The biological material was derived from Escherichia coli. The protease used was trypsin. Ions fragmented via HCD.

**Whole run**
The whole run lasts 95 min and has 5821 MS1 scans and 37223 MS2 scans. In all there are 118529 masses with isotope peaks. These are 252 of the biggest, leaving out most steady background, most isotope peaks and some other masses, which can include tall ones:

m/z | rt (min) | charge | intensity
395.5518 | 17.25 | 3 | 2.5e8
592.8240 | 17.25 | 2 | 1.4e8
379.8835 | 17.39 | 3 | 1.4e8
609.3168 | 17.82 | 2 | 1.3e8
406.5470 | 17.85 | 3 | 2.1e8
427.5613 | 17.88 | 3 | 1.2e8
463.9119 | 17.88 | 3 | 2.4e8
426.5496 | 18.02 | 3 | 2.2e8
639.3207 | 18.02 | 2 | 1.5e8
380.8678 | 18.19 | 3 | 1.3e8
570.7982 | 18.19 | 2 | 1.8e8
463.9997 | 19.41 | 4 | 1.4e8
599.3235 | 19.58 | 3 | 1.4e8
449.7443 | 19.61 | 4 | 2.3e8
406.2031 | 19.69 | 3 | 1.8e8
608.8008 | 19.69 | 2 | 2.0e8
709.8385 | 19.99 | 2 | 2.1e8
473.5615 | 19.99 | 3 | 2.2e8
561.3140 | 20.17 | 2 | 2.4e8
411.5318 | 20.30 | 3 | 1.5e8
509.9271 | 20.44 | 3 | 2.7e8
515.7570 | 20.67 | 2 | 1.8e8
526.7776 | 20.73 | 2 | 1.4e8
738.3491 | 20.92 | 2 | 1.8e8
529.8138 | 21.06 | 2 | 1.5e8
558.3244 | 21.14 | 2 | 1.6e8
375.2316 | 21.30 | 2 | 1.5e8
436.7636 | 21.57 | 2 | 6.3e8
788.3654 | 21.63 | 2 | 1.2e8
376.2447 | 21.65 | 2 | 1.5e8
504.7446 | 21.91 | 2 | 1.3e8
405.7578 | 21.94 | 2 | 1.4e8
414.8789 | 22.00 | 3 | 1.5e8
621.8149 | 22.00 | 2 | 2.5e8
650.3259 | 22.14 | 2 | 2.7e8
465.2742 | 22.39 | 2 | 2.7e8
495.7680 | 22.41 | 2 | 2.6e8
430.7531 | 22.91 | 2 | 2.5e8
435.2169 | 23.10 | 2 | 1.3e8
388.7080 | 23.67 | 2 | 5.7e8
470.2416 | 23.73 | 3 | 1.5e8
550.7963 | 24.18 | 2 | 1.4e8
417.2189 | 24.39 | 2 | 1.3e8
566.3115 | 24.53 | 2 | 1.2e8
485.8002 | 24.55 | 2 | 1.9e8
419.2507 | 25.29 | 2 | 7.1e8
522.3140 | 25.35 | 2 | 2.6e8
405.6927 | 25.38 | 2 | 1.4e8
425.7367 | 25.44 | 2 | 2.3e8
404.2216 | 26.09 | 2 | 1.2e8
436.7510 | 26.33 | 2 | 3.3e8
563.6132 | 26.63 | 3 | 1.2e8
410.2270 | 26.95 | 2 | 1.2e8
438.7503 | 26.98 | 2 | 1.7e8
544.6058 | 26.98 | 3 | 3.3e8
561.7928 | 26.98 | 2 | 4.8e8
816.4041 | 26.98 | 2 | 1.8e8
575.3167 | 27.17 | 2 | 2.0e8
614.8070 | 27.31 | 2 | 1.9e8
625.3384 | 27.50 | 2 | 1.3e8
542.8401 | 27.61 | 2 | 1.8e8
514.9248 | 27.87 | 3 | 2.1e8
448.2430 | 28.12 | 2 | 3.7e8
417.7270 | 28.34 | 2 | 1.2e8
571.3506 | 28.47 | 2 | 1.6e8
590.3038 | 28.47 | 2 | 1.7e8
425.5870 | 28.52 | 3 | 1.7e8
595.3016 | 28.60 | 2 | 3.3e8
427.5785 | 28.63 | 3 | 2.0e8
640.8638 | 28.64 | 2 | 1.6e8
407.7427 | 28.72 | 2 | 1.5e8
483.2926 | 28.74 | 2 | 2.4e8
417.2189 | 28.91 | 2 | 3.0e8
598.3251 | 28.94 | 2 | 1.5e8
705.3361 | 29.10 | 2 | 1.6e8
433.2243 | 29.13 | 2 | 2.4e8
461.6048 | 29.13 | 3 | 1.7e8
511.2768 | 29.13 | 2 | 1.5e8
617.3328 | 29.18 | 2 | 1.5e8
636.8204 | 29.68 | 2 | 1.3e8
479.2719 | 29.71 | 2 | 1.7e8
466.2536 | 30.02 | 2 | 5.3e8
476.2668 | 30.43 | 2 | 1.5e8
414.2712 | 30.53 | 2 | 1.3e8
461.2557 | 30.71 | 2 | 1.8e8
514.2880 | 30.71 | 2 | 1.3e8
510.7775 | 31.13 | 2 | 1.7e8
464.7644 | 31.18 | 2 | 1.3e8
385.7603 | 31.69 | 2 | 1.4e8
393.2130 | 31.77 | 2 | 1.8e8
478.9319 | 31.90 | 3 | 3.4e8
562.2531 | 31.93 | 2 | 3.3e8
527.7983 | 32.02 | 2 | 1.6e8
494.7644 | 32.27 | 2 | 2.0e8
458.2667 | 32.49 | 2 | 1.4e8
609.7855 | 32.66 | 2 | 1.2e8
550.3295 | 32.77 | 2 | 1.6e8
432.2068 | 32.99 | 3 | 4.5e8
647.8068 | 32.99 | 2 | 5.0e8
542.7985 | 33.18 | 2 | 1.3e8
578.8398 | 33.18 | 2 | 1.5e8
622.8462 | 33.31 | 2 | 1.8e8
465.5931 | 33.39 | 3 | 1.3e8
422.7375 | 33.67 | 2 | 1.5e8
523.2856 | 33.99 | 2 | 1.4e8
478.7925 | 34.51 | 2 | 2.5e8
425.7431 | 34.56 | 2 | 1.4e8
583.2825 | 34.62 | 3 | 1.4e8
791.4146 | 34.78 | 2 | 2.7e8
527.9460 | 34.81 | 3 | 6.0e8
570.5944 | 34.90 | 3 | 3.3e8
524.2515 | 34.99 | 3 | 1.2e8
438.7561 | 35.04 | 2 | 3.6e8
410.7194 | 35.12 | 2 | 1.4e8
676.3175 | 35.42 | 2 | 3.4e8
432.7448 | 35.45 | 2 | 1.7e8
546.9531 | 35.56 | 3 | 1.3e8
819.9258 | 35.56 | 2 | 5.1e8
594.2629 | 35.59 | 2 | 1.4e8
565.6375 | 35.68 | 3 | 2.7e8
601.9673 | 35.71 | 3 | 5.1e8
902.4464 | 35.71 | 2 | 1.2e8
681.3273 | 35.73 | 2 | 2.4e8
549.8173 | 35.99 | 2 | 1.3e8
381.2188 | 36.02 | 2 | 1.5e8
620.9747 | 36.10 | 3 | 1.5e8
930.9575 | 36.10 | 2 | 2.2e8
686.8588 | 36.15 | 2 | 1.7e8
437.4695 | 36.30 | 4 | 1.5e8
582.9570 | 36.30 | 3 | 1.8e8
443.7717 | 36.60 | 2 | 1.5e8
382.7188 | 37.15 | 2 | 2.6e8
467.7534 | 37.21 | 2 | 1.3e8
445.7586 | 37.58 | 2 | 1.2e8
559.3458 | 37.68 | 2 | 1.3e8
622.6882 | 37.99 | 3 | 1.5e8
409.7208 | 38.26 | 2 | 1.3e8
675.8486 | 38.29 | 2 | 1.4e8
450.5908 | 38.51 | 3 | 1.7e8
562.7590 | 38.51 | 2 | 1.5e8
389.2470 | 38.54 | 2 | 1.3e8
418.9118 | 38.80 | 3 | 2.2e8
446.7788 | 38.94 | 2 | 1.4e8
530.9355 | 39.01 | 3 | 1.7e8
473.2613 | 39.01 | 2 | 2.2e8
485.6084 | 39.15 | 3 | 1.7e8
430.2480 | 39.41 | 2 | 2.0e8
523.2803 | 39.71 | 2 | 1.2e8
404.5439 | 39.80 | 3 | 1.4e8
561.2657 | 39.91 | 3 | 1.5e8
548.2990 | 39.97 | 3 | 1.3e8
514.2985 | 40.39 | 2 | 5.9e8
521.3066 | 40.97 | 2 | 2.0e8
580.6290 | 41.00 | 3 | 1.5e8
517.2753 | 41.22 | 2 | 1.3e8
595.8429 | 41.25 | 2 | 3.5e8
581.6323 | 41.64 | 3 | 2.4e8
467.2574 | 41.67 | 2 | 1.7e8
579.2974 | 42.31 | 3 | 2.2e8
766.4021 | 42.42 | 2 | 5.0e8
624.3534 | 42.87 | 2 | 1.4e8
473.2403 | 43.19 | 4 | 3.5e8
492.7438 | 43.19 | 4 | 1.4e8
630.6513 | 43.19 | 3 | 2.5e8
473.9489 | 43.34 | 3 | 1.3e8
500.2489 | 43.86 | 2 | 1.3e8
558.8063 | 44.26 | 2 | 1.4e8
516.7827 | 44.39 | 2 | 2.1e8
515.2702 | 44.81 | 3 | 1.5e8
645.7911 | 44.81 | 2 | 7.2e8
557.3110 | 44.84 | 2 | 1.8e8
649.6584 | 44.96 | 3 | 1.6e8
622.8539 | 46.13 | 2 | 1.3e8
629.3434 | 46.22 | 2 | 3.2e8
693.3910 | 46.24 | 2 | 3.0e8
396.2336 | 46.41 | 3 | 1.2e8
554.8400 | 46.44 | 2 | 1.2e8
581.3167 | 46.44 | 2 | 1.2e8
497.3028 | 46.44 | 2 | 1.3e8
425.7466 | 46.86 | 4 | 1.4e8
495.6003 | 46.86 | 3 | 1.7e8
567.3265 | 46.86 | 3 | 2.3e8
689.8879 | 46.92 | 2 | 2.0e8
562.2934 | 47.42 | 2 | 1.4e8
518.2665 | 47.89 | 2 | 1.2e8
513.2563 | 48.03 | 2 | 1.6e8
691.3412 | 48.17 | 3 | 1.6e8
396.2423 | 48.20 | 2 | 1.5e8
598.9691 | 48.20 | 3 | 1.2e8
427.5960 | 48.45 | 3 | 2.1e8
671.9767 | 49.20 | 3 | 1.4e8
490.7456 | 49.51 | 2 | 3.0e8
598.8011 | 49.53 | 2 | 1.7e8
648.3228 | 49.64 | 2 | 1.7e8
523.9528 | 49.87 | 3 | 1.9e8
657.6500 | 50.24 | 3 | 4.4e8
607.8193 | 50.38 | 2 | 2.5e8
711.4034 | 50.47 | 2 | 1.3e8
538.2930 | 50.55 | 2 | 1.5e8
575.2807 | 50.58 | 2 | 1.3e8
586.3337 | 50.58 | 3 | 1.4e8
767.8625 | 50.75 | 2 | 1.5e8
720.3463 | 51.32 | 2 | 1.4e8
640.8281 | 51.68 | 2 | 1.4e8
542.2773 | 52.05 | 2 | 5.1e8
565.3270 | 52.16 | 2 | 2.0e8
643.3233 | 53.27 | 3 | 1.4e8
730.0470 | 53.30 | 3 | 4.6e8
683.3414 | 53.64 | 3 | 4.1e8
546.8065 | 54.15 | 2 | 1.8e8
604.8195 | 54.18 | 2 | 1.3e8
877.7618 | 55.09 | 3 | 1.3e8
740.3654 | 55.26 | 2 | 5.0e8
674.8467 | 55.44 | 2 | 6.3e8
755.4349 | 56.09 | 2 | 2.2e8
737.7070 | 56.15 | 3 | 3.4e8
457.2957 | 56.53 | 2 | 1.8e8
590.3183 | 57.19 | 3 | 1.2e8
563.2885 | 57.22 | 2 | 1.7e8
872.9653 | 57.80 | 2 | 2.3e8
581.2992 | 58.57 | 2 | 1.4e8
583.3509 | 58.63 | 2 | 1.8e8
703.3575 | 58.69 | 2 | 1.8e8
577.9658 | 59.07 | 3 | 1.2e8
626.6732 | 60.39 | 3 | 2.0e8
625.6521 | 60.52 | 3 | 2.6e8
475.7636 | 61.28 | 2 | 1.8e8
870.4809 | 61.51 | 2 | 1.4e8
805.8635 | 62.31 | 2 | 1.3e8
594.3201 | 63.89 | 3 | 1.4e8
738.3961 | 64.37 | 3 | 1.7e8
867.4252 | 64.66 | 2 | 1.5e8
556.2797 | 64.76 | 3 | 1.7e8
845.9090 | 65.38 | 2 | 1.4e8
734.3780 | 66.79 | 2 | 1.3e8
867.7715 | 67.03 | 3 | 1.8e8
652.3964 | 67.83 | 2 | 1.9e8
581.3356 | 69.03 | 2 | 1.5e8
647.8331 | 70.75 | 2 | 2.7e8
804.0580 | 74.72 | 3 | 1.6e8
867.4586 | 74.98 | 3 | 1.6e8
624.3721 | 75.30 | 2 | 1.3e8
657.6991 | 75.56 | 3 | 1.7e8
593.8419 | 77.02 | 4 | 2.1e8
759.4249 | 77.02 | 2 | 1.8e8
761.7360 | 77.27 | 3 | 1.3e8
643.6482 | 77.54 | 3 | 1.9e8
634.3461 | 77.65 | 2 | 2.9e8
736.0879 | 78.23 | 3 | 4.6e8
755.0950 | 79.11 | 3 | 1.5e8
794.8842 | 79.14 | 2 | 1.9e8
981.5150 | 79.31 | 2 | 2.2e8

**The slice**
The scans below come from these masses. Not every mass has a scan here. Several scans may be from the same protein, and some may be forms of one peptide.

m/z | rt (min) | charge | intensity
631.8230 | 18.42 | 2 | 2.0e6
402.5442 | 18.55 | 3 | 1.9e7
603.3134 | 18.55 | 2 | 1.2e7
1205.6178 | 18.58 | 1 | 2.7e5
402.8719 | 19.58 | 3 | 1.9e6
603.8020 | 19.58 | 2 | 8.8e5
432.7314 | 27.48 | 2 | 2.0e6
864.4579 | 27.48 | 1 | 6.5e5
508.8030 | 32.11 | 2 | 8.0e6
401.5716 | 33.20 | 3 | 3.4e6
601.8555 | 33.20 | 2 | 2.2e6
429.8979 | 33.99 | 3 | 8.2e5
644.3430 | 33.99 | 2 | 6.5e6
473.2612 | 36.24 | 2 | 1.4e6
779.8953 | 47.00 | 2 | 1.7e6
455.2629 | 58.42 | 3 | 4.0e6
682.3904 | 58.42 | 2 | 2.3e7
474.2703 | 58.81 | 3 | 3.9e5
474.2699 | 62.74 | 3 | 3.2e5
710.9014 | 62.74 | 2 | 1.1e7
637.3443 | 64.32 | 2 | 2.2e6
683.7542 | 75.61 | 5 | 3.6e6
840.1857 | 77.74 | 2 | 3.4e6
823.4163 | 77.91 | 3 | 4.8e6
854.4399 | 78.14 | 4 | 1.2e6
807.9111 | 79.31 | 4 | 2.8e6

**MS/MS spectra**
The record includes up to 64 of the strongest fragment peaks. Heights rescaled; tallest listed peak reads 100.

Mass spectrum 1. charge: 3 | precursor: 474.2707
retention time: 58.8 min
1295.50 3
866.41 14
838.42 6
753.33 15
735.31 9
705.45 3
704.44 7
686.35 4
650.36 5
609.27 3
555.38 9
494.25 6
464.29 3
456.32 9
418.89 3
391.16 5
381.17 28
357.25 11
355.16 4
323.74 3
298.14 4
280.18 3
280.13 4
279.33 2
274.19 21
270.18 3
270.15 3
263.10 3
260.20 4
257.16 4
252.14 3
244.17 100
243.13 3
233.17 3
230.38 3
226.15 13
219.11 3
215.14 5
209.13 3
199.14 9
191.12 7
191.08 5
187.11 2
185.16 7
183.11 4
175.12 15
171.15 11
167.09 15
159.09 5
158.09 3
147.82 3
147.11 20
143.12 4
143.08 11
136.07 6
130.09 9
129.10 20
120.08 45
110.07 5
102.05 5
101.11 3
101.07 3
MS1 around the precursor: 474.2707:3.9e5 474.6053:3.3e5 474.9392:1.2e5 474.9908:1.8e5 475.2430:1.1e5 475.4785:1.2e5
Proposed peptide: (cam)-WHLDSGLVVIPK - 0.75; something else - 0.25
Protein: Methylglyoxal reductase DkgA (dkgA, Q8XBT6), if the peptide is right
What each peak is: 147.11 -> y1 | 244.17 -> y2 | 357.25 -> y3 | 456.32 -> y4 | 555.38 -> y5 | 381.17 -> b2 | 191.08 -> b2++ | 494.25 -> b3 | 609.27 -> b4 | 753.33 -> b6 | 866.41 -> b7 | 129.10 -> y1-H2O | 130.09 -> y1-NH3 | 226.15 -> y2-H2O | 735.31 -> b6-H2O | 838.42 -> a7 | 171.15 -> int. VV-CO | 199.14 -> int. VV | 270.18 -> int. GLV | 101.11 -> immonium K | 110.07 -> immonium H | 159.09 -> immonium W

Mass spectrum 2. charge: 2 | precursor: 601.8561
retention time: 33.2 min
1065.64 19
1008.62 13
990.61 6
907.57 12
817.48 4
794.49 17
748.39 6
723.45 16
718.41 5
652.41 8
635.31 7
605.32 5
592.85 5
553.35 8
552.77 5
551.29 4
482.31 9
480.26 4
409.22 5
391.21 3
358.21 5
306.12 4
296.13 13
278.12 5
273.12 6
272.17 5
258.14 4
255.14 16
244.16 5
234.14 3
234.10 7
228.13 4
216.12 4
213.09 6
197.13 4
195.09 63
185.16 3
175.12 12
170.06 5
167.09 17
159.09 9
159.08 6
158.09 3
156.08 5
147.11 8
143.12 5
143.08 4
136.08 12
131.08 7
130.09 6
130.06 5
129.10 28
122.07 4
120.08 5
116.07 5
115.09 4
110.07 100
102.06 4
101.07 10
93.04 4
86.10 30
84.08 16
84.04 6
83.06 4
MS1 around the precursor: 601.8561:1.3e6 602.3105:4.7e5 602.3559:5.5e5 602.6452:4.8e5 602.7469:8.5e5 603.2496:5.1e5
Proposed peptide: HGTLAAVAPLPR - 0.99
Protein: Probable anaerobic dimethyl sulfoxide reductase chain YnfG (ynfG, P0AAJ1)
What each peak is: 175.12 -> y1 | 272.17 -> y2 | 482.31 -> y4 | 553.35 -> y5 | 652.41 -> y6 | 723.45 -> y7 | 794.49 -> y8 | 907.57 -> y9 | 1008.62 -> y10 | 1065.64 -> y11 | 195.09 -> b2 | 296.13 -> b3 | 409.22 -> b4 | 480.26 -> b5 | 551.29 -> b6 | 158.09 -> y1-NH3 | 255.14 -> y2-NH3 | 990.61 -> y10-H2O | 278.12 -> b3-H2O | 391.21 -> b4-H2O | 167.09 -> a2 | 592.85 -> precursor-H2O++ | 115.09 -> int. AA-CO | 131.08 -> int. GT-CO | 143.08 -> int. AA | 159.08 -> int. GT | 86.10 -> immonium L/I | 110.07 -> immonium H

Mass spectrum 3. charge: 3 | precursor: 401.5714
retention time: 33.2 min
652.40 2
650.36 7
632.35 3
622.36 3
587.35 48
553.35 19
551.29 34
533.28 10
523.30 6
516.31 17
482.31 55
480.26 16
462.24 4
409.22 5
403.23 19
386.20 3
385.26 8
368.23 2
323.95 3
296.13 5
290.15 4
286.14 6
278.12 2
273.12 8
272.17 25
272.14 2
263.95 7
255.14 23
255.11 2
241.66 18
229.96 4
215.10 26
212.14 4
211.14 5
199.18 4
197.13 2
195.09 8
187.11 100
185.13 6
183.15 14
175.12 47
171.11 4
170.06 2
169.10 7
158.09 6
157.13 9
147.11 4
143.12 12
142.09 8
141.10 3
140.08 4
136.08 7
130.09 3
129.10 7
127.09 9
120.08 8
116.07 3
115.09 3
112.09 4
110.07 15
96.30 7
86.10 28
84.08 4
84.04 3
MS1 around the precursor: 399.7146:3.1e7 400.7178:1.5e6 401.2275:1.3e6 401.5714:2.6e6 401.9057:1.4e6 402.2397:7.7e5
The same neutral mass as scan 2, at another charge and at about the same time. Recurring here: that scan's b3, b4, b5, b6, y1, y2, y4 and y5.
Proposed peptide: HGTLAAVAPLPR - 0.99
Protein: Probable anaerobic dimethyl sulfoxide reductase chain YnfG (ynfG, P0AAJ1)
What each peak is: 175.12 -> y1 | 272.17 -> y2 | 385.26 -> y3 | 482.31 -> y4 | 241.66 -> y4++ | 553.35 -> y5 | 195.09 -> b2 | 296.13 -> b3 | 409.22 -> b4 | 480.26 -> b5 | 551.29 -> b6 | 650.36 -> b7 | 158.09 -> y1-NH3 | 255.14 -> y2-NH3 | 368.23 -> y3-NH3 | 278.12 -> b3-H2O | 462.24 -> b5-H2O | 533.28 -> b6-H2O | 632.35 -> b7-H2O | 523.30 -> a6 | 622.36 -> a7 | 141.10 -> int. AP-CO | 143.12 -> int. AV-CO | 157.13 -> int. LA-CO | 169.10 -> int. AP | 171.11 -> int. AV | 183.15 -> int. PL-CO | 185.13 -> int. LA | 211.14 -> int. PL | 86.10 -> immonium L/I | 110.07 -> immonium H | 112.09 -> immonium R-NH3

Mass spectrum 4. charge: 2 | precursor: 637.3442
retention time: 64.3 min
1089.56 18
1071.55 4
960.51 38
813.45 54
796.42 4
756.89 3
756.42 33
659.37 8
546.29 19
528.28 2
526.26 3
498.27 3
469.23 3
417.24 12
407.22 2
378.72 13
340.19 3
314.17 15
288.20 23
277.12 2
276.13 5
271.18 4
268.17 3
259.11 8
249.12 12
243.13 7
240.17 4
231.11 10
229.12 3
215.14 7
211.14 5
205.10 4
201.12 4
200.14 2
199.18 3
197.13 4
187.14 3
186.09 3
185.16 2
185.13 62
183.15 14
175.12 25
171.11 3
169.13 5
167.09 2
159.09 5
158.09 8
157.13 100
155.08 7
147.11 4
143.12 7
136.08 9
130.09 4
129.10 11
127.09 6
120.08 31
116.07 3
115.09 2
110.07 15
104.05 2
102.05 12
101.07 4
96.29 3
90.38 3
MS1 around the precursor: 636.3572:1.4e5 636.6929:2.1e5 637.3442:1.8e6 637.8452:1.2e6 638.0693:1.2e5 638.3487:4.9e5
Proposed peptide: ALEFGPIEELR - 0.99
Protein: Probable anaerobic dimethyl sulfoxide reductase chain YnfG (ynfG, P0AAJ1)
What each peak is: 175.12 -> y1 | 288.20 -> y2 | 417.24 -> y3 | 546.29 -> y4 | 659.37 -> y5 | 756.42 -> y6 | 378.72 -> y6++ | 813.45 -> y7 | 407.22 -> y7++ | 960.51 -> y8 | 1089.56 -> y9 | 185.13 -> b2 | 314.17 -> b3 | 158.09 -> y1-NH3 | 271.18 -> y2-NH3 | 528.28 -> y4-H2O | 796.42 -> y7-NH3 | 1071.55 -> y9-H2O | 157.13 -> a2 | 127.09 -> int. GP-CO | 155.08 -> int. GP | 183.15 -> int. PI-CO | 205.10 -> int. FG | 211.14 -> int. PI | 215.14 -> int. LE-CO | 243.13 -> int. LE | 249.12 -> int. EF-CO | 259.11 -> int. EF-H2O | 268.17 -> int. GPI | 277.12 -> int. EF | 340.19 -> int. PIE | 469.23 -> int. PIEE | 102.05 -> immonium E | 120.08 -> immonium F

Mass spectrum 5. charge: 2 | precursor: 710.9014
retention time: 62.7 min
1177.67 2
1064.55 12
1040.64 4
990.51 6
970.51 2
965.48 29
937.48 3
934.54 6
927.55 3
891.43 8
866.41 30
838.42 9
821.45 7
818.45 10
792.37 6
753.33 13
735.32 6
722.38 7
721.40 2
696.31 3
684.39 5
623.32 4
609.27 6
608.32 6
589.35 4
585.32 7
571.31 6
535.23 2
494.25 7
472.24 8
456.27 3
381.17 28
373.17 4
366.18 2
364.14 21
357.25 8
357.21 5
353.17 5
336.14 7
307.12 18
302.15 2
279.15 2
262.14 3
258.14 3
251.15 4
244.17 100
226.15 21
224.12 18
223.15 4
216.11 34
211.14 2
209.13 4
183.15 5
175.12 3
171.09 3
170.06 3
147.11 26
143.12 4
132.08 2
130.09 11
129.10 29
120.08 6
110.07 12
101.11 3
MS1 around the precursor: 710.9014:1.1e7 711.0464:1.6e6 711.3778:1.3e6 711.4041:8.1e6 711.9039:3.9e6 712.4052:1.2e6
Proposed peptide: (cam)-WHLDSGLVVIPK - 0.90
Protein: Methylglyoxal reductase DkgA (dkgA, Q8XBT6)
What each peak is: 147.11 -> y1 | 244.17 -> y2 | 357.25 -> y3 | 927.55 -> y9 | 1040.64 -> y10 | 589.35 -> y11++ | 381.17 -> b2 | 494.25 -> b3 | 609.27 -> b4 | 696.31 -> b5 | 753.33 -> b6 | 866.41 -> b7 | 965.48 -> b8 | 1064.55 -> b9 | 129.10 -> y1-H2O | 130.09 -> y1-NH3 | 226.15 -> y2-H2O | 735.32 -> b6-H2O | 216.11 -> a1 | 353.17 -> a2 | 838.42 -> a7 | 937.48 -> a8 | 183.15 -> int. IP-CO | 211.14 -> int. IP | 223.15 -> int. HL-CO | 251.15 -> int. HL | 258.14 -> int. SGL | 357.21 -> int. SGLV | 366.18 -> int. HLD | 373.17 -> int. LDSG | 101.11 -> immonium K | 110.07 -> immonium H

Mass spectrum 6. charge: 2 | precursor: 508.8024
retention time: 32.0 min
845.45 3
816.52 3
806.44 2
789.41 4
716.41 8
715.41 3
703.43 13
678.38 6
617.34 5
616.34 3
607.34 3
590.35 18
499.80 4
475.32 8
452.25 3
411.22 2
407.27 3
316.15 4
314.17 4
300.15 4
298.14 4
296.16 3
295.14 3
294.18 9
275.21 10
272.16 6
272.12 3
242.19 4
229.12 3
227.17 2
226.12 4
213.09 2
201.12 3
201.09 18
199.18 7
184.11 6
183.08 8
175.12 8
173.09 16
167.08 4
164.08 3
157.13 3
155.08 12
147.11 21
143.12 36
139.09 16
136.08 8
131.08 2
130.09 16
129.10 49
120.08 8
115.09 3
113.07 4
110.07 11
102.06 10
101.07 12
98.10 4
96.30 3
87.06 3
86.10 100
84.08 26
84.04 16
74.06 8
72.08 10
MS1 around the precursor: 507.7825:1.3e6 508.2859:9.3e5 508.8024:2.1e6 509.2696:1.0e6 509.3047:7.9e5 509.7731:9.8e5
Proposed peptide: EALLDSLKK - 0.99
Protein: Methylglyoxal reductase DkgA (dkgA, Q8XBT6)
What each peak is: 147.11 -> y1 | 275.21 -> y2 | 475.32 -> y4 | 590.35 -> y5 | 703.43 -> y6 | 816.52 -> y7 | 201.09 -> b2 | 314.17 -> b3 | 129.10 -> y1-H2O | 130.09 -> y1-NH3 | 183.08 -> b2-H2O | 296.16 -> b3-H2O | 102.06 -> a1 | 173.09 -> a2 | 499.80 -> precursor-H2O++ | 199.18 -> int. LL-CO | 201.12 -> int. SL | 227.17 -> int. LL | 242.19 -> int. LK | 298.14 -> int. LDS-H2O | 316.15 -> int. LDS | 84.04 -> immonium E-H2O | 84.08 -> immonium K-NH3 | 86.10 -> immonium L/I

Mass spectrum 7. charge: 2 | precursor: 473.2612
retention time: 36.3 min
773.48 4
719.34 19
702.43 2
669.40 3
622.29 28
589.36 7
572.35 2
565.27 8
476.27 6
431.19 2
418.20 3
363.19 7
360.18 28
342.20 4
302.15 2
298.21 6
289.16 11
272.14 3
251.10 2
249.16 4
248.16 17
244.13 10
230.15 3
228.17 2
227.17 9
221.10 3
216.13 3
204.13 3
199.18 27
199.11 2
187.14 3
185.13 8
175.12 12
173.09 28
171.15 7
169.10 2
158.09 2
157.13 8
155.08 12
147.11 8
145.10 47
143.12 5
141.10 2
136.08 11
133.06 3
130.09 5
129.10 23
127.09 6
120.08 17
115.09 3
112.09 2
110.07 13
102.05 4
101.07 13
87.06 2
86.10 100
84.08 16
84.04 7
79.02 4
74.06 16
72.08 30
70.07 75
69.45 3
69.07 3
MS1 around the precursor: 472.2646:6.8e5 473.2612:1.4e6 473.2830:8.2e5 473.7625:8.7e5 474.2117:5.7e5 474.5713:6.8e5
Proposed peptide: ILPGFENR - 0.99
Protein: HTH-type transcriptional regulator GalR (galR, P03024)
What each peak is: 175.12 -> y1 | 289.16 -> y2 | 418.20 -> y3 | 565.27 -> y4 | 622.29 -> y5 | 719.34 -> y6 | 360.18 -> y6++ | 227.17 -> b2 | 158.09 -> y1-NH3 | 272.14 -> y2-NH3 | 199.18 -> a2 | 127.09 -> int. PG-CO | 155.08 -> int. PG | 302.15 -> int. PGF | 431.19 -> int. PGFE | 70.07 -> immonium P | 84.04 -> immonium E-H2O | 86.10 -> immonium L/I | 87.06 -> immonium N | 102.05 -> immonium E | 112.09 -> immonium R-NH3 | 120.08 -> immonium F
Looks chimeric with: TAAILLDTK [z=2] - 147.11 -> y1 | 173.09 -> b2 | 244.13 -> b3 | 248.16 -> y2 | 363.19 -> y3 | 476.27 -> y4 | 589.36 -> y5 | 702.43 -> y6 | 773.48 -> y7

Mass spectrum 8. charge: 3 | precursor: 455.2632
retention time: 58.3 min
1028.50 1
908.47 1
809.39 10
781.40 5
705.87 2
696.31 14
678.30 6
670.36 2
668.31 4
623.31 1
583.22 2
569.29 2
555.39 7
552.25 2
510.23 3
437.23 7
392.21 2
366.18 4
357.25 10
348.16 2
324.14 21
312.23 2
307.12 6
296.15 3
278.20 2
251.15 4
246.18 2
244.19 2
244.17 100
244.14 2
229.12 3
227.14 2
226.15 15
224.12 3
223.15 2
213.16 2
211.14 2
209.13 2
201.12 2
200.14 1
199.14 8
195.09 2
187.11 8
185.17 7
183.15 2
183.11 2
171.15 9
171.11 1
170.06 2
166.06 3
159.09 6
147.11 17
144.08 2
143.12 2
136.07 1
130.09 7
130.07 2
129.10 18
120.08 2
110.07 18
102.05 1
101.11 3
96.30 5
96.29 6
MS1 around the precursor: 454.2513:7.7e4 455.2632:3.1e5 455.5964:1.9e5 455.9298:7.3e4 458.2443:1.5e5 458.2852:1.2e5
Compared with scan 5, the neutral mass is about 57.02 Da lighter. The peaks in common include that scan's y1, y2 and y3. Shifted by that mass: scan 5's b2 to 324.14, b3 to 437.23, b4 to 552.25, b6 to 696.31, b7 to 809.39.
Proposed peptide: WHLDSGLVVIPK - 0.99
Protein: Methylglyoxal reductase DkgA (dkgA, Q8XBT6)
What each peak is: 147.11 -> y1 | 244.17 -> y2 | 357.25 -> y3 | 555.39 -> y5 | 278.20 -> y5++ | 324.14 -> b2 | 437.23 -> b3 | 552.25 -> b4 | 696.31 -> b6 | 809.39 -> b7 | 908.47 -> b8 | 129.10 -> y1-H2O | 130.09 -> y1-NH3 | 226.15 -> y2-H2O | 227.14 -> y2-NH3 | 678.30 -> b6-H2O | 296.15 -> a2 | 668.31 -> a6 | 781.40 -> a7 | 143.12 -> int. GL-CO | 171.11 -> int. GL | 171.15 -> int. VV-CO | 183.15 -> int. IP-CO | 185.17 -> int. LV-CO | 199.14 -> int. VV | 201.12 -> int. LD-CO | 211.14 -> int. IP | 213.16 -> int. LV | 223.15 -> int. HL-CO | 229.12 -> int. LD | 251.15 -> int. HL | 312.23 -> int. LVV | 366.18 -> int. HLD | 101.11 -> immonium K | 110.07 -> immonium H | 159.09 -> immonium W

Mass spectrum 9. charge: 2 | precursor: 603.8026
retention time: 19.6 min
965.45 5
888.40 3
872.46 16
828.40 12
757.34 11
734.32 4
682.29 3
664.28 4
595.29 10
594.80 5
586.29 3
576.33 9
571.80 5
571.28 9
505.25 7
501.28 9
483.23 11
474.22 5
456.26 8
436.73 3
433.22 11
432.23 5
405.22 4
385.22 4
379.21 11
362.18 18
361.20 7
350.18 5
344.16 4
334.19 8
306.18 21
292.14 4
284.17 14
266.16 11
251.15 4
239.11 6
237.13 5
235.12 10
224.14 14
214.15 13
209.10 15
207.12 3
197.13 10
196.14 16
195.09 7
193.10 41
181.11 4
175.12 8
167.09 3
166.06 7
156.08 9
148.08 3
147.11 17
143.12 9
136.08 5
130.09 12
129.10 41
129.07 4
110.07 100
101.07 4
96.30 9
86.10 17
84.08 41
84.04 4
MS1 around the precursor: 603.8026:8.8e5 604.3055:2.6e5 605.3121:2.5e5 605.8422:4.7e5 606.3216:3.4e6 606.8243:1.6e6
Proposed peptide: QLHAWN(deam)ATHK - 0.99
Protein: Methylglyoxal reductase DkgA (dkgA, Q8XBT6)
What each peak is: 147.11 -> y1 | 284.17 -> y2 | 385.22 -> y3 | 456.26 -> y4 | 571.28 -> y5 | 828.40 -> y7 | 965.45 -> y8 | 483.23 -> y8++ | 379.21 -> b3 | 129.10 -> y1-H2O | 130.09 -> y1-NH3 | 266.16 -> y2-H2O | 474.22 -> y8-H2O++ | 224.14 -> b2-H2O | 361.20 -> b3-H2O | 362.18 -> b3-NH3 | 432.23 -> b4-H2O | 433.22 -> b4-NH3 | 734.32 -> b6-NH3 | 101.07 -> a1 | 214.15 -> a2 | 594.80 -> precursor-H2O++ | 595.29 -> precursor-NH3++ | 181.11 -> int. HA-CO | 209.10 -> int. HA | 239.11 -> int. TH | 251.15 -> int. LH | 84.04 -> immonium Q-NH3 | 84.08 -> immonium K-NH3 | 86.10 -> immonium L/I | 110.07 -> immonium H

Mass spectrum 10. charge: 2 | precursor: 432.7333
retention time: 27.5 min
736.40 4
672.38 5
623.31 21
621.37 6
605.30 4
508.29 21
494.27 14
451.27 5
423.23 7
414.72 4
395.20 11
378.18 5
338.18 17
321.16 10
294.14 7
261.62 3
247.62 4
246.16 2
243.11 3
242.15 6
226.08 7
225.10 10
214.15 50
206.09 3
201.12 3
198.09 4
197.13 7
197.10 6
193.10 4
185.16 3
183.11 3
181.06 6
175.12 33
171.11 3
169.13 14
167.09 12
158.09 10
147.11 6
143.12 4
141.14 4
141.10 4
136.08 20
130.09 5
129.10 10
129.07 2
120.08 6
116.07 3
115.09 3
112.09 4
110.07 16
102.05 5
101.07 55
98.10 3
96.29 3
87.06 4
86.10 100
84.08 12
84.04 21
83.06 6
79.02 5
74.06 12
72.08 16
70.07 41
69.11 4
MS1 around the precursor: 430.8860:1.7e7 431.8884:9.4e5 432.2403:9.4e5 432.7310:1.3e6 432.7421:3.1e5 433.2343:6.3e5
Proposed peptide: (cam)-ALEVGYR - 0.90
Protein: Methylglyoxal reductase DkgA (dkgA, Q8XBT6)
What each peak is: 175.12 -> y1 | 338.18 -> y2 | 395.20 -> y3 | 494.27 -> y4 | 623.31 -> y5 | 736.40 -> y6 | 129.07 -> b1 | 242.15 -> b2 | 158.09 -> y1-NH3 | 321.16 -> y2-NH3 | 378.18 -> y3-NH3 | 605.30 -> y5-H2O | 101.07 -> a1 | 214.15 -> a2 | 72.08 -> immonium V | 84.04 -> immonium E-H2O | 86.10 -> immonium L/I | 102.05 -> immonium E | 112.09 -> immonium R-NH3 | 136.08 -> immonium Y

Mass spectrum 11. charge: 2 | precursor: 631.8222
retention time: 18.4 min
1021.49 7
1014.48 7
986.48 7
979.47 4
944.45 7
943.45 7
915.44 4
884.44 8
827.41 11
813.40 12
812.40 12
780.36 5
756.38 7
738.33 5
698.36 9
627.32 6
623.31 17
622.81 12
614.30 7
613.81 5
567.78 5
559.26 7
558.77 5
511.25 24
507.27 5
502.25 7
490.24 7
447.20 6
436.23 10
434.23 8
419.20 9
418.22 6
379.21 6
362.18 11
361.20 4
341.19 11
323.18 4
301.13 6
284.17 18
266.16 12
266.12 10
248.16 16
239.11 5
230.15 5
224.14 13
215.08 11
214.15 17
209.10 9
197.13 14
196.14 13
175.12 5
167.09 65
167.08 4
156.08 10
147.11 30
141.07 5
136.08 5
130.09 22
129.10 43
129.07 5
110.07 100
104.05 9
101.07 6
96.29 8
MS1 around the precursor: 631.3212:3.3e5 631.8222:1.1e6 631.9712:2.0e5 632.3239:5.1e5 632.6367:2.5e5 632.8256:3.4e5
Relative to scan 9, the neutral mass is about 56.04 Da heavier. The peaks in common include scan 9's y1 and y2. Moved by the same mass, divided by the ion's charge: scan 9's y8 to 1021.49, y8++ to 511.25.
Proposed peptide: QLH(cam)AWNATHK - 0.60; something else - 0.40
Protein: Methylglyoxal reductase DkgA (dkgA, Q8XBT6), if the peptide is right
What each peak is: 147.11 -> y1 | 284.17 -> y2 | 756.38 -> y6 | 827.41 -> y7 | 1021.49 -> y8 | 511.25 -> y8++ | 436.23 -> b3 | 507.27 -> b4 | 979.47 -> b8 | 490.24 -> b8++ | 558.77 -> b9++ | 129.10 -> y1-H2O | 130.09 -> y1-NH3 | 266.16 -> y2-H2O | 502.25 -> y8-H2O++ | 224.14 -> b2-H2O | 418.22 -> b3-H2O | 419.20 -> b3-NH3 | 101.07 -> a1 | 214.15 -> a2 | 622.81 -> precursor-H2O++ | 623.31 -> precursor-NH3++ | 239.11 -> int. TH | 266.12 -> int. H(cam)A | 301.13 -> int. WN | 379.21 -> int. LH(cam)A | 110.07 -> immonium H

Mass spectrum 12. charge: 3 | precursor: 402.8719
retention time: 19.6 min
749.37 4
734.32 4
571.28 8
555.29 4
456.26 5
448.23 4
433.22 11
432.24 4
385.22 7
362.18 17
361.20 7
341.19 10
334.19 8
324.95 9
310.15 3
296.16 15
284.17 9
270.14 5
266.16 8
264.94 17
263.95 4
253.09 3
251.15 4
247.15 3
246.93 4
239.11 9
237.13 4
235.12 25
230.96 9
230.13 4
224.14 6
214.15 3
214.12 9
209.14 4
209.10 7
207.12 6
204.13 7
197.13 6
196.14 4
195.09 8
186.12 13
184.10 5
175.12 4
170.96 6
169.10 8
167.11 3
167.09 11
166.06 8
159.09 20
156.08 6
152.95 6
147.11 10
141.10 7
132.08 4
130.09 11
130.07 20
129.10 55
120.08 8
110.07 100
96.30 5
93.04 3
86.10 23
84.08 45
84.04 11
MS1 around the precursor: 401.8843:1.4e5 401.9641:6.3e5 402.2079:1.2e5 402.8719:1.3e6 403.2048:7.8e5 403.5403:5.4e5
The same neutral mass as scan 9, in a different charge state and at about the same time. Recurring here: that scan's y1, y2, y3, y4 and y5.
Proposed peptide: QLHAWN(deam)ATHK - 0.99
Protein: Methylglyoxal reductase DkgA (dkgA, Q8XBT6)
What each peak is: 147.11 -> y1 | 284.17 -> y2 | 385.22 -> y3 | 456.26 -> y4 | 571.28 -> y5 | 129.10 -> y1-H2O | 130.09 -> y1-NH3 | 266.16 -> y2-H2O | 224.14 -> b2-H2O | 361.20 -> b3-H2O | 362.18 -> b3-NH3 | 432.24 -> b4-H2O | 433.22 -> b4-NH3 | 310.15 -> b5-NH3++ | 734.32 -> b6-NH3 | 214.15 -> a2 | 84.04 -> immonium Q-NH3 | 84.08 -> immonium K-NH3 | 86.10 -> immonium L/I | 110.07 -> immonium H | 159.09 -> immonium W

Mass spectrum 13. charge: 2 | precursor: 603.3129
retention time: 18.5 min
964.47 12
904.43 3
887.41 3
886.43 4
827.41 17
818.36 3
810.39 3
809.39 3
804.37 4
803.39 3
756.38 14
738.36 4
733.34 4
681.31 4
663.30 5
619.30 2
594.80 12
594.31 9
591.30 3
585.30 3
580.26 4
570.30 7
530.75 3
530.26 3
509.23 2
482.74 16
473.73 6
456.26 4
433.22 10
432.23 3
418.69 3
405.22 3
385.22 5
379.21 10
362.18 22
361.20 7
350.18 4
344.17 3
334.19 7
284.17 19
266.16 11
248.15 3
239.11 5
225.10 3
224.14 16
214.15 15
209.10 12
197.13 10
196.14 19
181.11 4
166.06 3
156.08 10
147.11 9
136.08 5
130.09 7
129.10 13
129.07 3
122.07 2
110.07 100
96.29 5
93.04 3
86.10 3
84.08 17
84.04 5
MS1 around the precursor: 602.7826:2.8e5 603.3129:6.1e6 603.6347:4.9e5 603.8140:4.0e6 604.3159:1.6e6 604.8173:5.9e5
Against scan 9, the neutral mass is about 0.98 Da lighter. Recurring here: scan 9's b3, y1, y2, y3 and y4. Moved by the same mass, divided by the ion's charge: scan 9's y5 to 570.30, y7 to 827.41, y8 to 964.47, y8++ to 482.74.
Proposed peptide: QLHAWNATHK - 0.99
Protein: Methylglyoxal reductase DkgA (dkgA, Q8XBT6)
What each peak is: 147.11 -> y1 | 284.17 -> y2 | 385.22 -> y3 | 456.26 -> y4 | 570.30 -> y5 | 756.38 -> y6 | 827.41 -> y7 | 964.47 -> y8 | 482.74 -> y8++ | 379.21 -> b3 | 530.26 -> b9++ | 129.10 -> y1-H2O | 130.09 -> y1-NH3 | 266.16 -> y2-H2O | 738.36 -> y6-H2O | 810.39 -> y7-NH3 | 473.73 -> y8-H2O++ | 224.14 -> b2-H2O | 361.20 -> b3-H2O | 362.18 -> b3-NH3 | 432.23 -> b4-H2O | 433.22 -> b4-NH3 | 619.30 -> b5-NH3 | 733.34 -> b6-NH3 | 804.37 -> b7-NH3 | 214.15 -> a2 | 594.31 -> precursor-H2O++ | 594.80 -> precursor-NH3++ | 181.11 -> int. HA-CO | 209.10 -> int. HA | 239.11 -> int. TH | 84.04 -> immonium Q-NH3 | 84.08 -> immonium K-NH3 | 86.10 -> immonium L/I | 110.07 -> immonium H

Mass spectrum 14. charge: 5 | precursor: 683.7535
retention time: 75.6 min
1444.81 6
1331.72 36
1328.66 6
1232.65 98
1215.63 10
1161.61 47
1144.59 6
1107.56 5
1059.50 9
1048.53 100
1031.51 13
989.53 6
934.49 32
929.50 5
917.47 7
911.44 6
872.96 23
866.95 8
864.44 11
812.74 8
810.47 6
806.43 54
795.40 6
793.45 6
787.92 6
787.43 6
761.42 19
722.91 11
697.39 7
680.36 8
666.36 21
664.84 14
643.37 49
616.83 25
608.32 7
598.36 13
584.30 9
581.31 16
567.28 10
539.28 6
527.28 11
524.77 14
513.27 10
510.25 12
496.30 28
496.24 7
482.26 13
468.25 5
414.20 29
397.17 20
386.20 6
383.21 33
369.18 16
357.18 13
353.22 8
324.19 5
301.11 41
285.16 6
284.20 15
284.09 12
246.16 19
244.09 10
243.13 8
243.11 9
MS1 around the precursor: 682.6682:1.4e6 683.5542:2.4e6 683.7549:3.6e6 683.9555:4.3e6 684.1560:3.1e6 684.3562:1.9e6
Proposed peptide: unidentified

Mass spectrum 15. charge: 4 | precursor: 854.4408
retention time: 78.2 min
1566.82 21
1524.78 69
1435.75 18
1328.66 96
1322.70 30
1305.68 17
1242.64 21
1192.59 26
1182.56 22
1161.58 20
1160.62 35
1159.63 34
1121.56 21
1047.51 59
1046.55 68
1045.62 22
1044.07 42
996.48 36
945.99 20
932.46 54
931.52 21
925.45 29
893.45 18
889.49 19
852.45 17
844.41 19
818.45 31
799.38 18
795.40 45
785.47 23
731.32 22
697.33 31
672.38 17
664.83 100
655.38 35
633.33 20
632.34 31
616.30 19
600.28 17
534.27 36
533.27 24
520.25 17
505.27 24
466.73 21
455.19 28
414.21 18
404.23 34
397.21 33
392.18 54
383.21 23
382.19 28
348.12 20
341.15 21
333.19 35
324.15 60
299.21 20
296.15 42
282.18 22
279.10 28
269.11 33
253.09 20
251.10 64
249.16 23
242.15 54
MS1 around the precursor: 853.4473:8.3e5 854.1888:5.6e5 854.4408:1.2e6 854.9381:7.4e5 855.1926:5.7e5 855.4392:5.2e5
Proposed peptide: K(cm)LQLDYIDLYLMHWPVPAIDHYVEAWK - 0.35; something else - 0.65
Protein: Methylglyoxal reductase DkgA (dkgA, Q8XBT6), if the peptide is right
What each peak is: 333.19 -> y2 | 404.23 -> y3 | 533.27 -> y4 | 632.34 -> y5 | 795.40 -> y6 | 932.46 -> y7 | 466.73 -> y7++ | 1328.66 -> y11 | 664.83 -> y11++ | 1524.78 -> y13 | 1160.62 -> b9 | 282.18 -> b2-H2O | 382.19 -> int. LMH | 383.21 -> int. WPV | 392.18 -> int. LDY | 455.19 -> int. MHW | 505.27 -> int. LDYI | 534.27 -> int. PAIDH | 697.33 -> int. PAIDHY

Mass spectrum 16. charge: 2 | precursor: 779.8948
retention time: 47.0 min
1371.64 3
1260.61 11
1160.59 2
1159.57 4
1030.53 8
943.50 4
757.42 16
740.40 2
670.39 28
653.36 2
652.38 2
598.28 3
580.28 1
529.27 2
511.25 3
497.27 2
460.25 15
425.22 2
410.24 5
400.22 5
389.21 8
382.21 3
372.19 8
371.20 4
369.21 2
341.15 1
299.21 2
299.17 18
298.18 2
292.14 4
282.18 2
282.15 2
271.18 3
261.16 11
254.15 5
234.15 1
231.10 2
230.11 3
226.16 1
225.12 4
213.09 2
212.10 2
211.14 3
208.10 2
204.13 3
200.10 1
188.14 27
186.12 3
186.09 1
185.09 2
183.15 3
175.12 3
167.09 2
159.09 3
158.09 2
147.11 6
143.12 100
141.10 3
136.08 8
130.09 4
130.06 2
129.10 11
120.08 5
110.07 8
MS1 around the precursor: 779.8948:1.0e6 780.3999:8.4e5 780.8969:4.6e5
Proposed peptide: (cam)-IQTESWSPLAQGGK - 0.70; something else - 0.30
Protein: Methylglyoxal reductase DkgA (dkgA, Q8XBT6), if the peptide is right
What each peak is: 147.11 -> y1 | 204.13 -> y2 | 261.16 -> y3 | 389.21 -> y4 | 460.25 -> y5 | 670.39 -> y7 | 757.42 -> y8 | 943.50 -> y9 | 1030.53 -> y10 | 1159.57 -> y11 | 1260.61 -> y12 | 299.17 -> b2 | 400.22 -> b3 | 129.10 -> y1-H2O | 130.09 -> y1-NH3 | 186.12 -> y2-H2O | 371.20 -> y4-H2O | 372.19 -> y4-NH3 | 653.36 -> y7-NH3 | 740.40 -> y8-NH3 | 282.15 -> b2-NH3 | 382.21 -> b3-H2O | 511.25 -> b4-H2O | 598.28 -> b5-H2O | 143.12 -> a1 | 271.18 -> a2 | 158.09 -> int. QG-CO | 183.15 -> int. PL-CO | 185.09 -> int. SP | 186.09 -> int. QG | 200.10 -> int. AQ | 211.14 -> int. PL | 212.10 -> int. QT-H2O | 213.09 -> int. TE-H2O | 230.11 -> int. QT | 231.10 -> int. TE | 282.18 -> int. PLA | 298.18 -> int. SPL | 369.21 -> int. SPLA | 410.24 -> int. PLAQ | 159.09 -> immonium W

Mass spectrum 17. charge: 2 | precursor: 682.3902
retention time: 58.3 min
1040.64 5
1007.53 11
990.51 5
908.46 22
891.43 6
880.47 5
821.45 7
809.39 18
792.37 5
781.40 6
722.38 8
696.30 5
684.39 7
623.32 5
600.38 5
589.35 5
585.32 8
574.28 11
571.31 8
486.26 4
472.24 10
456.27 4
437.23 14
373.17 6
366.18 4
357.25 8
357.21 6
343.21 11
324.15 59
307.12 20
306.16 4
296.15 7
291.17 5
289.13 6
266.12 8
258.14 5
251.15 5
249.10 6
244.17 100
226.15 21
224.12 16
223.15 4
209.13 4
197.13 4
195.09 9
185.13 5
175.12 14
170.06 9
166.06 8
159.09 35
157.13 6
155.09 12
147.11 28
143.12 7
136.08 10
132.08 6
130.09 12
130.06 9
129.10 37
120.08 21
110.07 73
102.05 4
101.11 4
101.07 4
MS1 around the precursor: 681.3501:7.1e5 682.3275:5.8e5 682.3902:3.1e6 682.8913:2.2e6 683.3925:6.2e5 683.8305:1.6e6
Same neutral mass as scan 8, in a different charge state and at about the same time. The peaks in common include that scan's b2, b3, b6, b7, b8, y1, y2 and y3.
Proposed peptide: WHLDSGLVVIPK - 0.99
Protein: Methylglyoxal reductase DkgA (dkgA, Q8XBT6)
What each peak is: 147.11 -> y1 | 244.17 -> y2 | 357.25 -> y3 | 1040.64 -> y10 | 589.35 -> y11++ | 324.15 -> b2 | 437.23 -> b3 | 696.30 -> b6 | 809.39 -> b7 | 908.46 -> b8 | 1007.53 -> b9 | 129.10 -> y1-H2O | 130.09 -> y1-NH3 | 226.15 -> y2-H2O | 296.15 -> a2 | 781.40 -> a7 | 880.47 -> a8 | 223.15 -> int. HL-CO | 251.15 -> int. HL | 258.14 -> int. SGL | 357.21 -> int. SGLV | 366.18 -> int. HLD | 373.17 -> int. LDSG | 101.11 -> immonium K | 110.07 -> immonium H | 159.09 -> immonium W

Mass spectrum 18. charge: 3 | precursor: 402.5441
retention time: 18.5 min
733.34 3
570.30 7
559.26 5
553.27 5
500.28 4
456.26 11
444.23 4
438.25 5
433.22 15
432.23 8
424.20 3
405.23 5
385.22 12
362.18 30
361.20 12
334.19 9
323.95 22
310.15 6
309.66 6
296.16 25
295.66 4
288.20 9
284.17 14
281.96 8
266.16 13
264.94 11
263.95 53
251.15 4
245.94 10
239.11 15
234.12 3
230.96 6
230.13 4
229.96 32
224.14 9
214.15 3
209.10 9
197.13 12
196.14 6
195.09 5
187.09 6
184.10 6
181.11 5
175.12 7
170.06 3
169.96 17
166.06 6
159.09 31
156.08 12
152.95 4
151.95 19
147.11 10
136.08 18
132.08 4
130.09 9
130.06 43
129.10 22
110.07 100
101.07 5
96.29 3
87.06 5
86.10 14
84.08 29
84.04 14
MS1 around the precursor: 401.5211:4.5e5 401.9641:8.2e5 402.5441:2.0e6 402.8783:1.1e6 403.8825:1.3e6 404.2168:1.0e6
The same neutral mass as scan 13, at another charge and at about the same time. The peaks in common include that scan's y1, y2, y3, y4 and y5.
Proposed peptide: QLHAWNATHK - 0.99
Protein: Methylglyoxal reductase DkgA (dkgA, Q8XBT6)
What each peak is: 147.11 -> y1 | 284.17 -> y2 | 385.22 -> y3 | 456.26 -> y4 | 570.30 -> y5 | 129.10 -> y1-H2O | 130.09 -> y1-NH3 | 266.16 -> y2-H2O | 438.25 -> y4-H2O | 553.27 -> y5-NH3 | 224.14 -> b2-H2O | 361.20 -> b3-H2O | 362.18 -> b3-NH3 | 432.23 -> b4-H2O | 433.22 -> b4-NH3 | 309.66 -> b5-H2O++ | 310.15 -> b5-NH3++ | 733.34 -> b6-NH3 | 101.07 -> a1 | 214.15 -> a2 | 424.20 -> int. NATH | 84.04 -> immonium Q-NH3 | 84.08 -> immonium K-NH3 | 86.10 -> immonium L/I | 87.06 -> immonium N | 110.07 -> immonium H | 159.09 -> immonium W

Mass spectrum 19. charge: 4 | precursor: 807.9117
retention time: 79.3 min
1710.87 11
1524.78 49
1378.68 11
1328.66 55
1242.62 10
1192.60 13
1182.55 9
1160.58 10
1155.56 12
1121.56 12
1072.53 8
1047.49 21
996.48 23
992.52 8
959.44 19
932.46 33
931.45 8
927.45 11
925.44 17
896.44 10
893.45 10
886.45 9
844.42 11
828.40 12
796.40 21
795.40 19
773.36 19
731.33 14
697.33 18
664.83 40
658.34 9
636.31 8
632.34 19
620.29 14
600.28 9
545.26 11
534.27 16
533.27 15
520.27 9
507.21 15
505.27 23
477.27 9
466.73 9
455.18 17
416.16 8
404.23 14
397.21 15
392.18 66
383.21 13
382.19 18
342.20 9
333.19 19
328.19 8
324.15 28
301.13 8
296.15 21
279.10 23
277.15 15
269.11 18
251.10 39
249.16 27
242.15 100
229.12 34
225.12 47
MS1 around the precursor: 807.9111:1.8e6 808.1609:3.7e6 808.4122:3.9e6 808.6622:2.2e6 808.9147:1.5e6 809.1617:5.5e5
Proposed peptide: LQLDYIDLYLMHWPVPAIDHYVEAWK - 0.99
Protein: Methylglyoxal reductase DkgA (dkgA, Q8XBT6)
What each peak is: 333.19 -> y2 | 404.23 -> y3 | 533.27 -> y4 | 632.34 -> y5 | 795.40 -> y6 | 932.46 -> y7 | 466.73 -> y7++ | 1047.49 -> y8 | 1160.58 -> y9 | 1328.66 -> y11 | 664.83 -> y11++ | 1524.78 -> y13 | 1710.87 -> y14 | 242.15 -> b2 | 225.12 -> b2-NH3 | 342.20 -> int. IDL | 382.19 -> int. LMH | 383.21 -> int. WPV | 392.18 -> int. LDY | 397.21 -> int. PAID | 416.16 -> int. DHY | 455.18 -> int. MHW | 505.27 -> int. LDYI | 507.21 -> int. DYID | 520.27 -> int. HWPV | 534.27 -> int. PAIDH | 545.26 -> int. YLMH | 697.33 -> int. PAIDHY

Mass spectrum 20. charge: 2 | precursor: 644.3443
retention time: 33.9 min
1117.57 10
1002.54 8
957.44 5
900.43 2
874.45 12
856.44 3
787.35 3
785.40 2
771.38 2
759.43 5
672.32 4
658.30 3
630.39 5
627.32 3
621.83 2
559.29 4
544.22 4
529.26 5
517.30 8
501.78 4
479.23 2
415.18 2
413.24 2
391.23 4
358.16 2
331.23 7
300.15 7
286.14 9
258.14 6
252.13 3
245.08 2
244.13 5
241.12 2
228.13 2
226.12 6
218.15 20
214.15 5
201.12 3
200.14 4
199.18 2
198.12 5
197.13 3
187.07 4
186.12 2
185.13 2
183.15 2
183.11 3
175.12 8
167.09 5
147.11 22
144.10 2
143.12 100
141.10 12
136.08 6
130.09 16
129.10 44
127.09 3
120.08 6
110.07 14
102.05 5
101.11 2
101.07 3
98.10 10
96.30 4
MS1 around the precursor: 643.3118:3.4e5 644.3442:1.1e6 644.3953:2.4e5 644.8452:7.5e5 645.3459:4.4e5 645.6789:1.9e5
Proposed peptide: (cam)-LDKDELGEIAK - 0.90
Protein: Methylglyoxal reductase DkgA (dkgA, Q8XBT6)
What each peak is: 147.11 -> y1 | 218.15 -> y2 | 331.23 -> y3 | 517.30 -> y5 | 630.39 -> y6 | 759.43 -> y7 | 874.45 -> y8 | 1002.54 -> y9 | 501.78 -> y9++ | 1117.57 -> y10 | 559.29 -> y10++ | 286.14 -> b2 | 529.26 -> b4 | 658.30 -> b5 | 771.38 -> b6 | 957.44 -> b8 | 479.23 -> b8++ | 129.10 -> y1-H2O | 130.09 -> y1-NH3 | 200.14 -> y2-H2O | 201.12 -> y2-NH3 | 856.44 -> y8-H2O | 143.12 -> a1 | 258.14 -> a2 | 185.13 -> int. IA | 187.07 -> int. GE | 244.13 -> int. DK | 245.08 -> int. DE | 300.15 -> int. ELG | 358.16 -> int. DEL | 413.24 -> int. LGEI | 415.18 -> int. DELG | 101.11 -> immonium K | 102.05 -> immonium E

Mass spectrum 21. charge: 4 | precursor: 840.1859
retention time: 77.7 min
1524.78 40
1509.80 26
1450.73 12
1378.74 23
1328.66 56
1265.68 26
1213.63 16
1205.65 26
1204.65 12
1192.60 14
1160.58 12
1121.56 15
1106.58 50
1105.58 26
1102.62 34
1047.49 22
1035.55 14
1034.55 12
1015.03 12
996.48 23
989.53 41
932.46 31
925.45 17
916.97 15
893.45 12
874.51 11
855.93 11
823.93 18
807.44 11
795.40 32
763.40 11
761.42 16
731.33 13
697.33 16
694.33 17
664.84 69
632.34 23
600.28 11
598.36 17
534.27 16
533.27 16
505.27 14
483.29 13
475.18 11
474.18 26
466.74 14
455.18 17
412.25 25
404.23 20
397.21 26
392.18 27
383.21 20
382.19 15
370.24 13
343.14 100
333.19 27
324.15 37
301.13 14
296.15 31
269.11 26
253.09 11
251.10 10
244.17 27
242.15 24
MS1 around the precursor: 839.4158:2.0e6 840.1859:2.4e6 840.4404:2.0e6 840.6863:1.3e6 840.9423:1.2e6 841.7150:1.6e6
Proposed peptide: KLQLDYIDLYLMHWPVPAIDHYVEAWK with an M+1 precursor - 0.99
Protein: Methylglyoxal reductase DkgA (dkgA, Q8XBT6)
What each peak is: 333.19 -> y2 | 404.23 -> y3 | 533.27 -> y4 | 632.34 -> y5 | 795.40 -> y6 | 932.46 -> y7 | 466.74 -> y7++ | 1047.49 -> y8 | 1160.58 -> y9 | 1328.66 -> y11 | 664.84 -> y11++ | 1524.78 -> y13 | 855.93 -> y14++ | 370.24 -> b3 | 598.36 -> b5 | 761.42 -> b6 | 874.51 -> b7 | 989.53 -> b8 | 1102.62 -> b9 | 1265.68 -> b10 | 1509.80 -> b12 | 823.93 -> b13++ | 916.97 -> b14++ | 1015.03 -> b16++ | 242.15 -> int. LQ | 253.09 -> int. DH | 269.11 -> int. MH | 296.15 -> int. HW-CO | 301.13 -> int. HY | 324.15 -> int. HW | 382.19 -> int. LMH | 383.21 -> int. WPV | 392.18 -> int. LDY | 397.21 -> int. PAID | 455.18 -> int. MHW | 505.27 -> int. LDYI | 534.27 -> int. PAIDH | 697.33 -> int. PAIDHY

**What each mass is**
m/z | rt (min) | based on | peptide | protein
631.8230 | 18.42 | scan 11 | QLH(cam)AWNATHK (uncertain) | dkgA, if the peptide is right
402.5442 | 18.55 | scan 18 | QLHAWNATHK | dkgA
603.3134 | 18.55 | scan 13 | QLHAWNATHK | dkgA
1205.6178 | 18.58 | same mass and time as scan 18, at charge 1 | QLHAWNATHK | dkgA
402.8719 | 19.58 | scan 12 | QLHAWN(deam)ATHK | dkgA
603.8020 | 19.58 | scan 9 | QLHAWN(deam)ATHK | dkgA
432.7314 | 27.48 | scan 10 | (cam)-ALEVGYR | dkgA
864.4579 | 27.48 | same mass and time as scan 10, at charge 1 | (cam)-ALEVGYR | dkgA
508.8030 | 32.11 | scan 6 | EALLDSLKK | dkgA
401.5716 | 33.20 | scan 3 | HGTLAAVAPLPR | ynfG
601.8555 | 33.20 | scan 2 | HGTLAAVAPLPR | ynfG
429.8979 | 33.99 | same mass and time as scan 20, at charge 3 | (cam)-LDKDELGEIAK | dkgA
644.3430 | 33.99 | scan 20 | (cam)-LDKDELGEIAK | dkgA
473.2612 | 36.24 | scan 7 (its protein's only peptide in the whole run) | ILPGFENR | galR (rests on one peptide)
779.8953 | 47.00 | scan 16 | (cam)-IQTESWSPLAQGGK (uncertain) | dkgA, if the peptide is right
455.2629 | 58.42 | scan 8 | WHLDSGLVVIPK | dkgA
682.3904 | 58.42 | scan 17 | WHLDSGLVVIPK | dkgA
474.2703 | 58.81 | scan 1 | (cam)-WHLDSGLVVIPK (uncertain) | dkgA, if the peptide is right
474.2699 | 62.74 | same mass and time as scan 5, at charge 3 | (cam)-WHLDSGLVVIPK | dkgA
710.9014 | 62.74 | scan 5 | (cam)-WHLDSGLVVIPK | dkgA
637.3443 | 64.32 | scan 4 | ALEFGPIEELR | ynfG
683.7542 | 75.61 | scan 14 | unknown | -
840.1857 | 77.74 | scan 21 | KLQLDYIDLYLMHWPVPAIDHYVEAWK with an M+1 precursor | dkgA
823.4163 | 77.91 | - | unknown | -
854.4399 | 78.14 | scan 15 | K(cm)LQLDYIDLYLMHWPVPAIDHYVEAWK (only a guess) | dkgA, if the peptide is right
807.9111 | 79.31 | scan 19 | LQLDYIDLYLMHWPVPAIDHYVEAWK | dkgA

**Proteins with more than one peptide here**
- Scans 2, 3 and 4: 2 peptides of Probable anaerobic dimethyl sulfoxide reductase chain YnfG (ynfG, P0AAJ1). These scans cover residues 149-159 and 162-173 of its 205 residues.
- Scans 5, 6, 8, 9, 10, 12, 13, 17, 18, 19, 20 and 21: 7 peptides of Methylglyoxal reductase DkgA (dkgA, Q8XBT6). These scans cover residues 37-43, 87-121, 171-180, 220-231 and 249-259 of its 275 residues. Scans 1, 11, 15 and 16 may belong here too.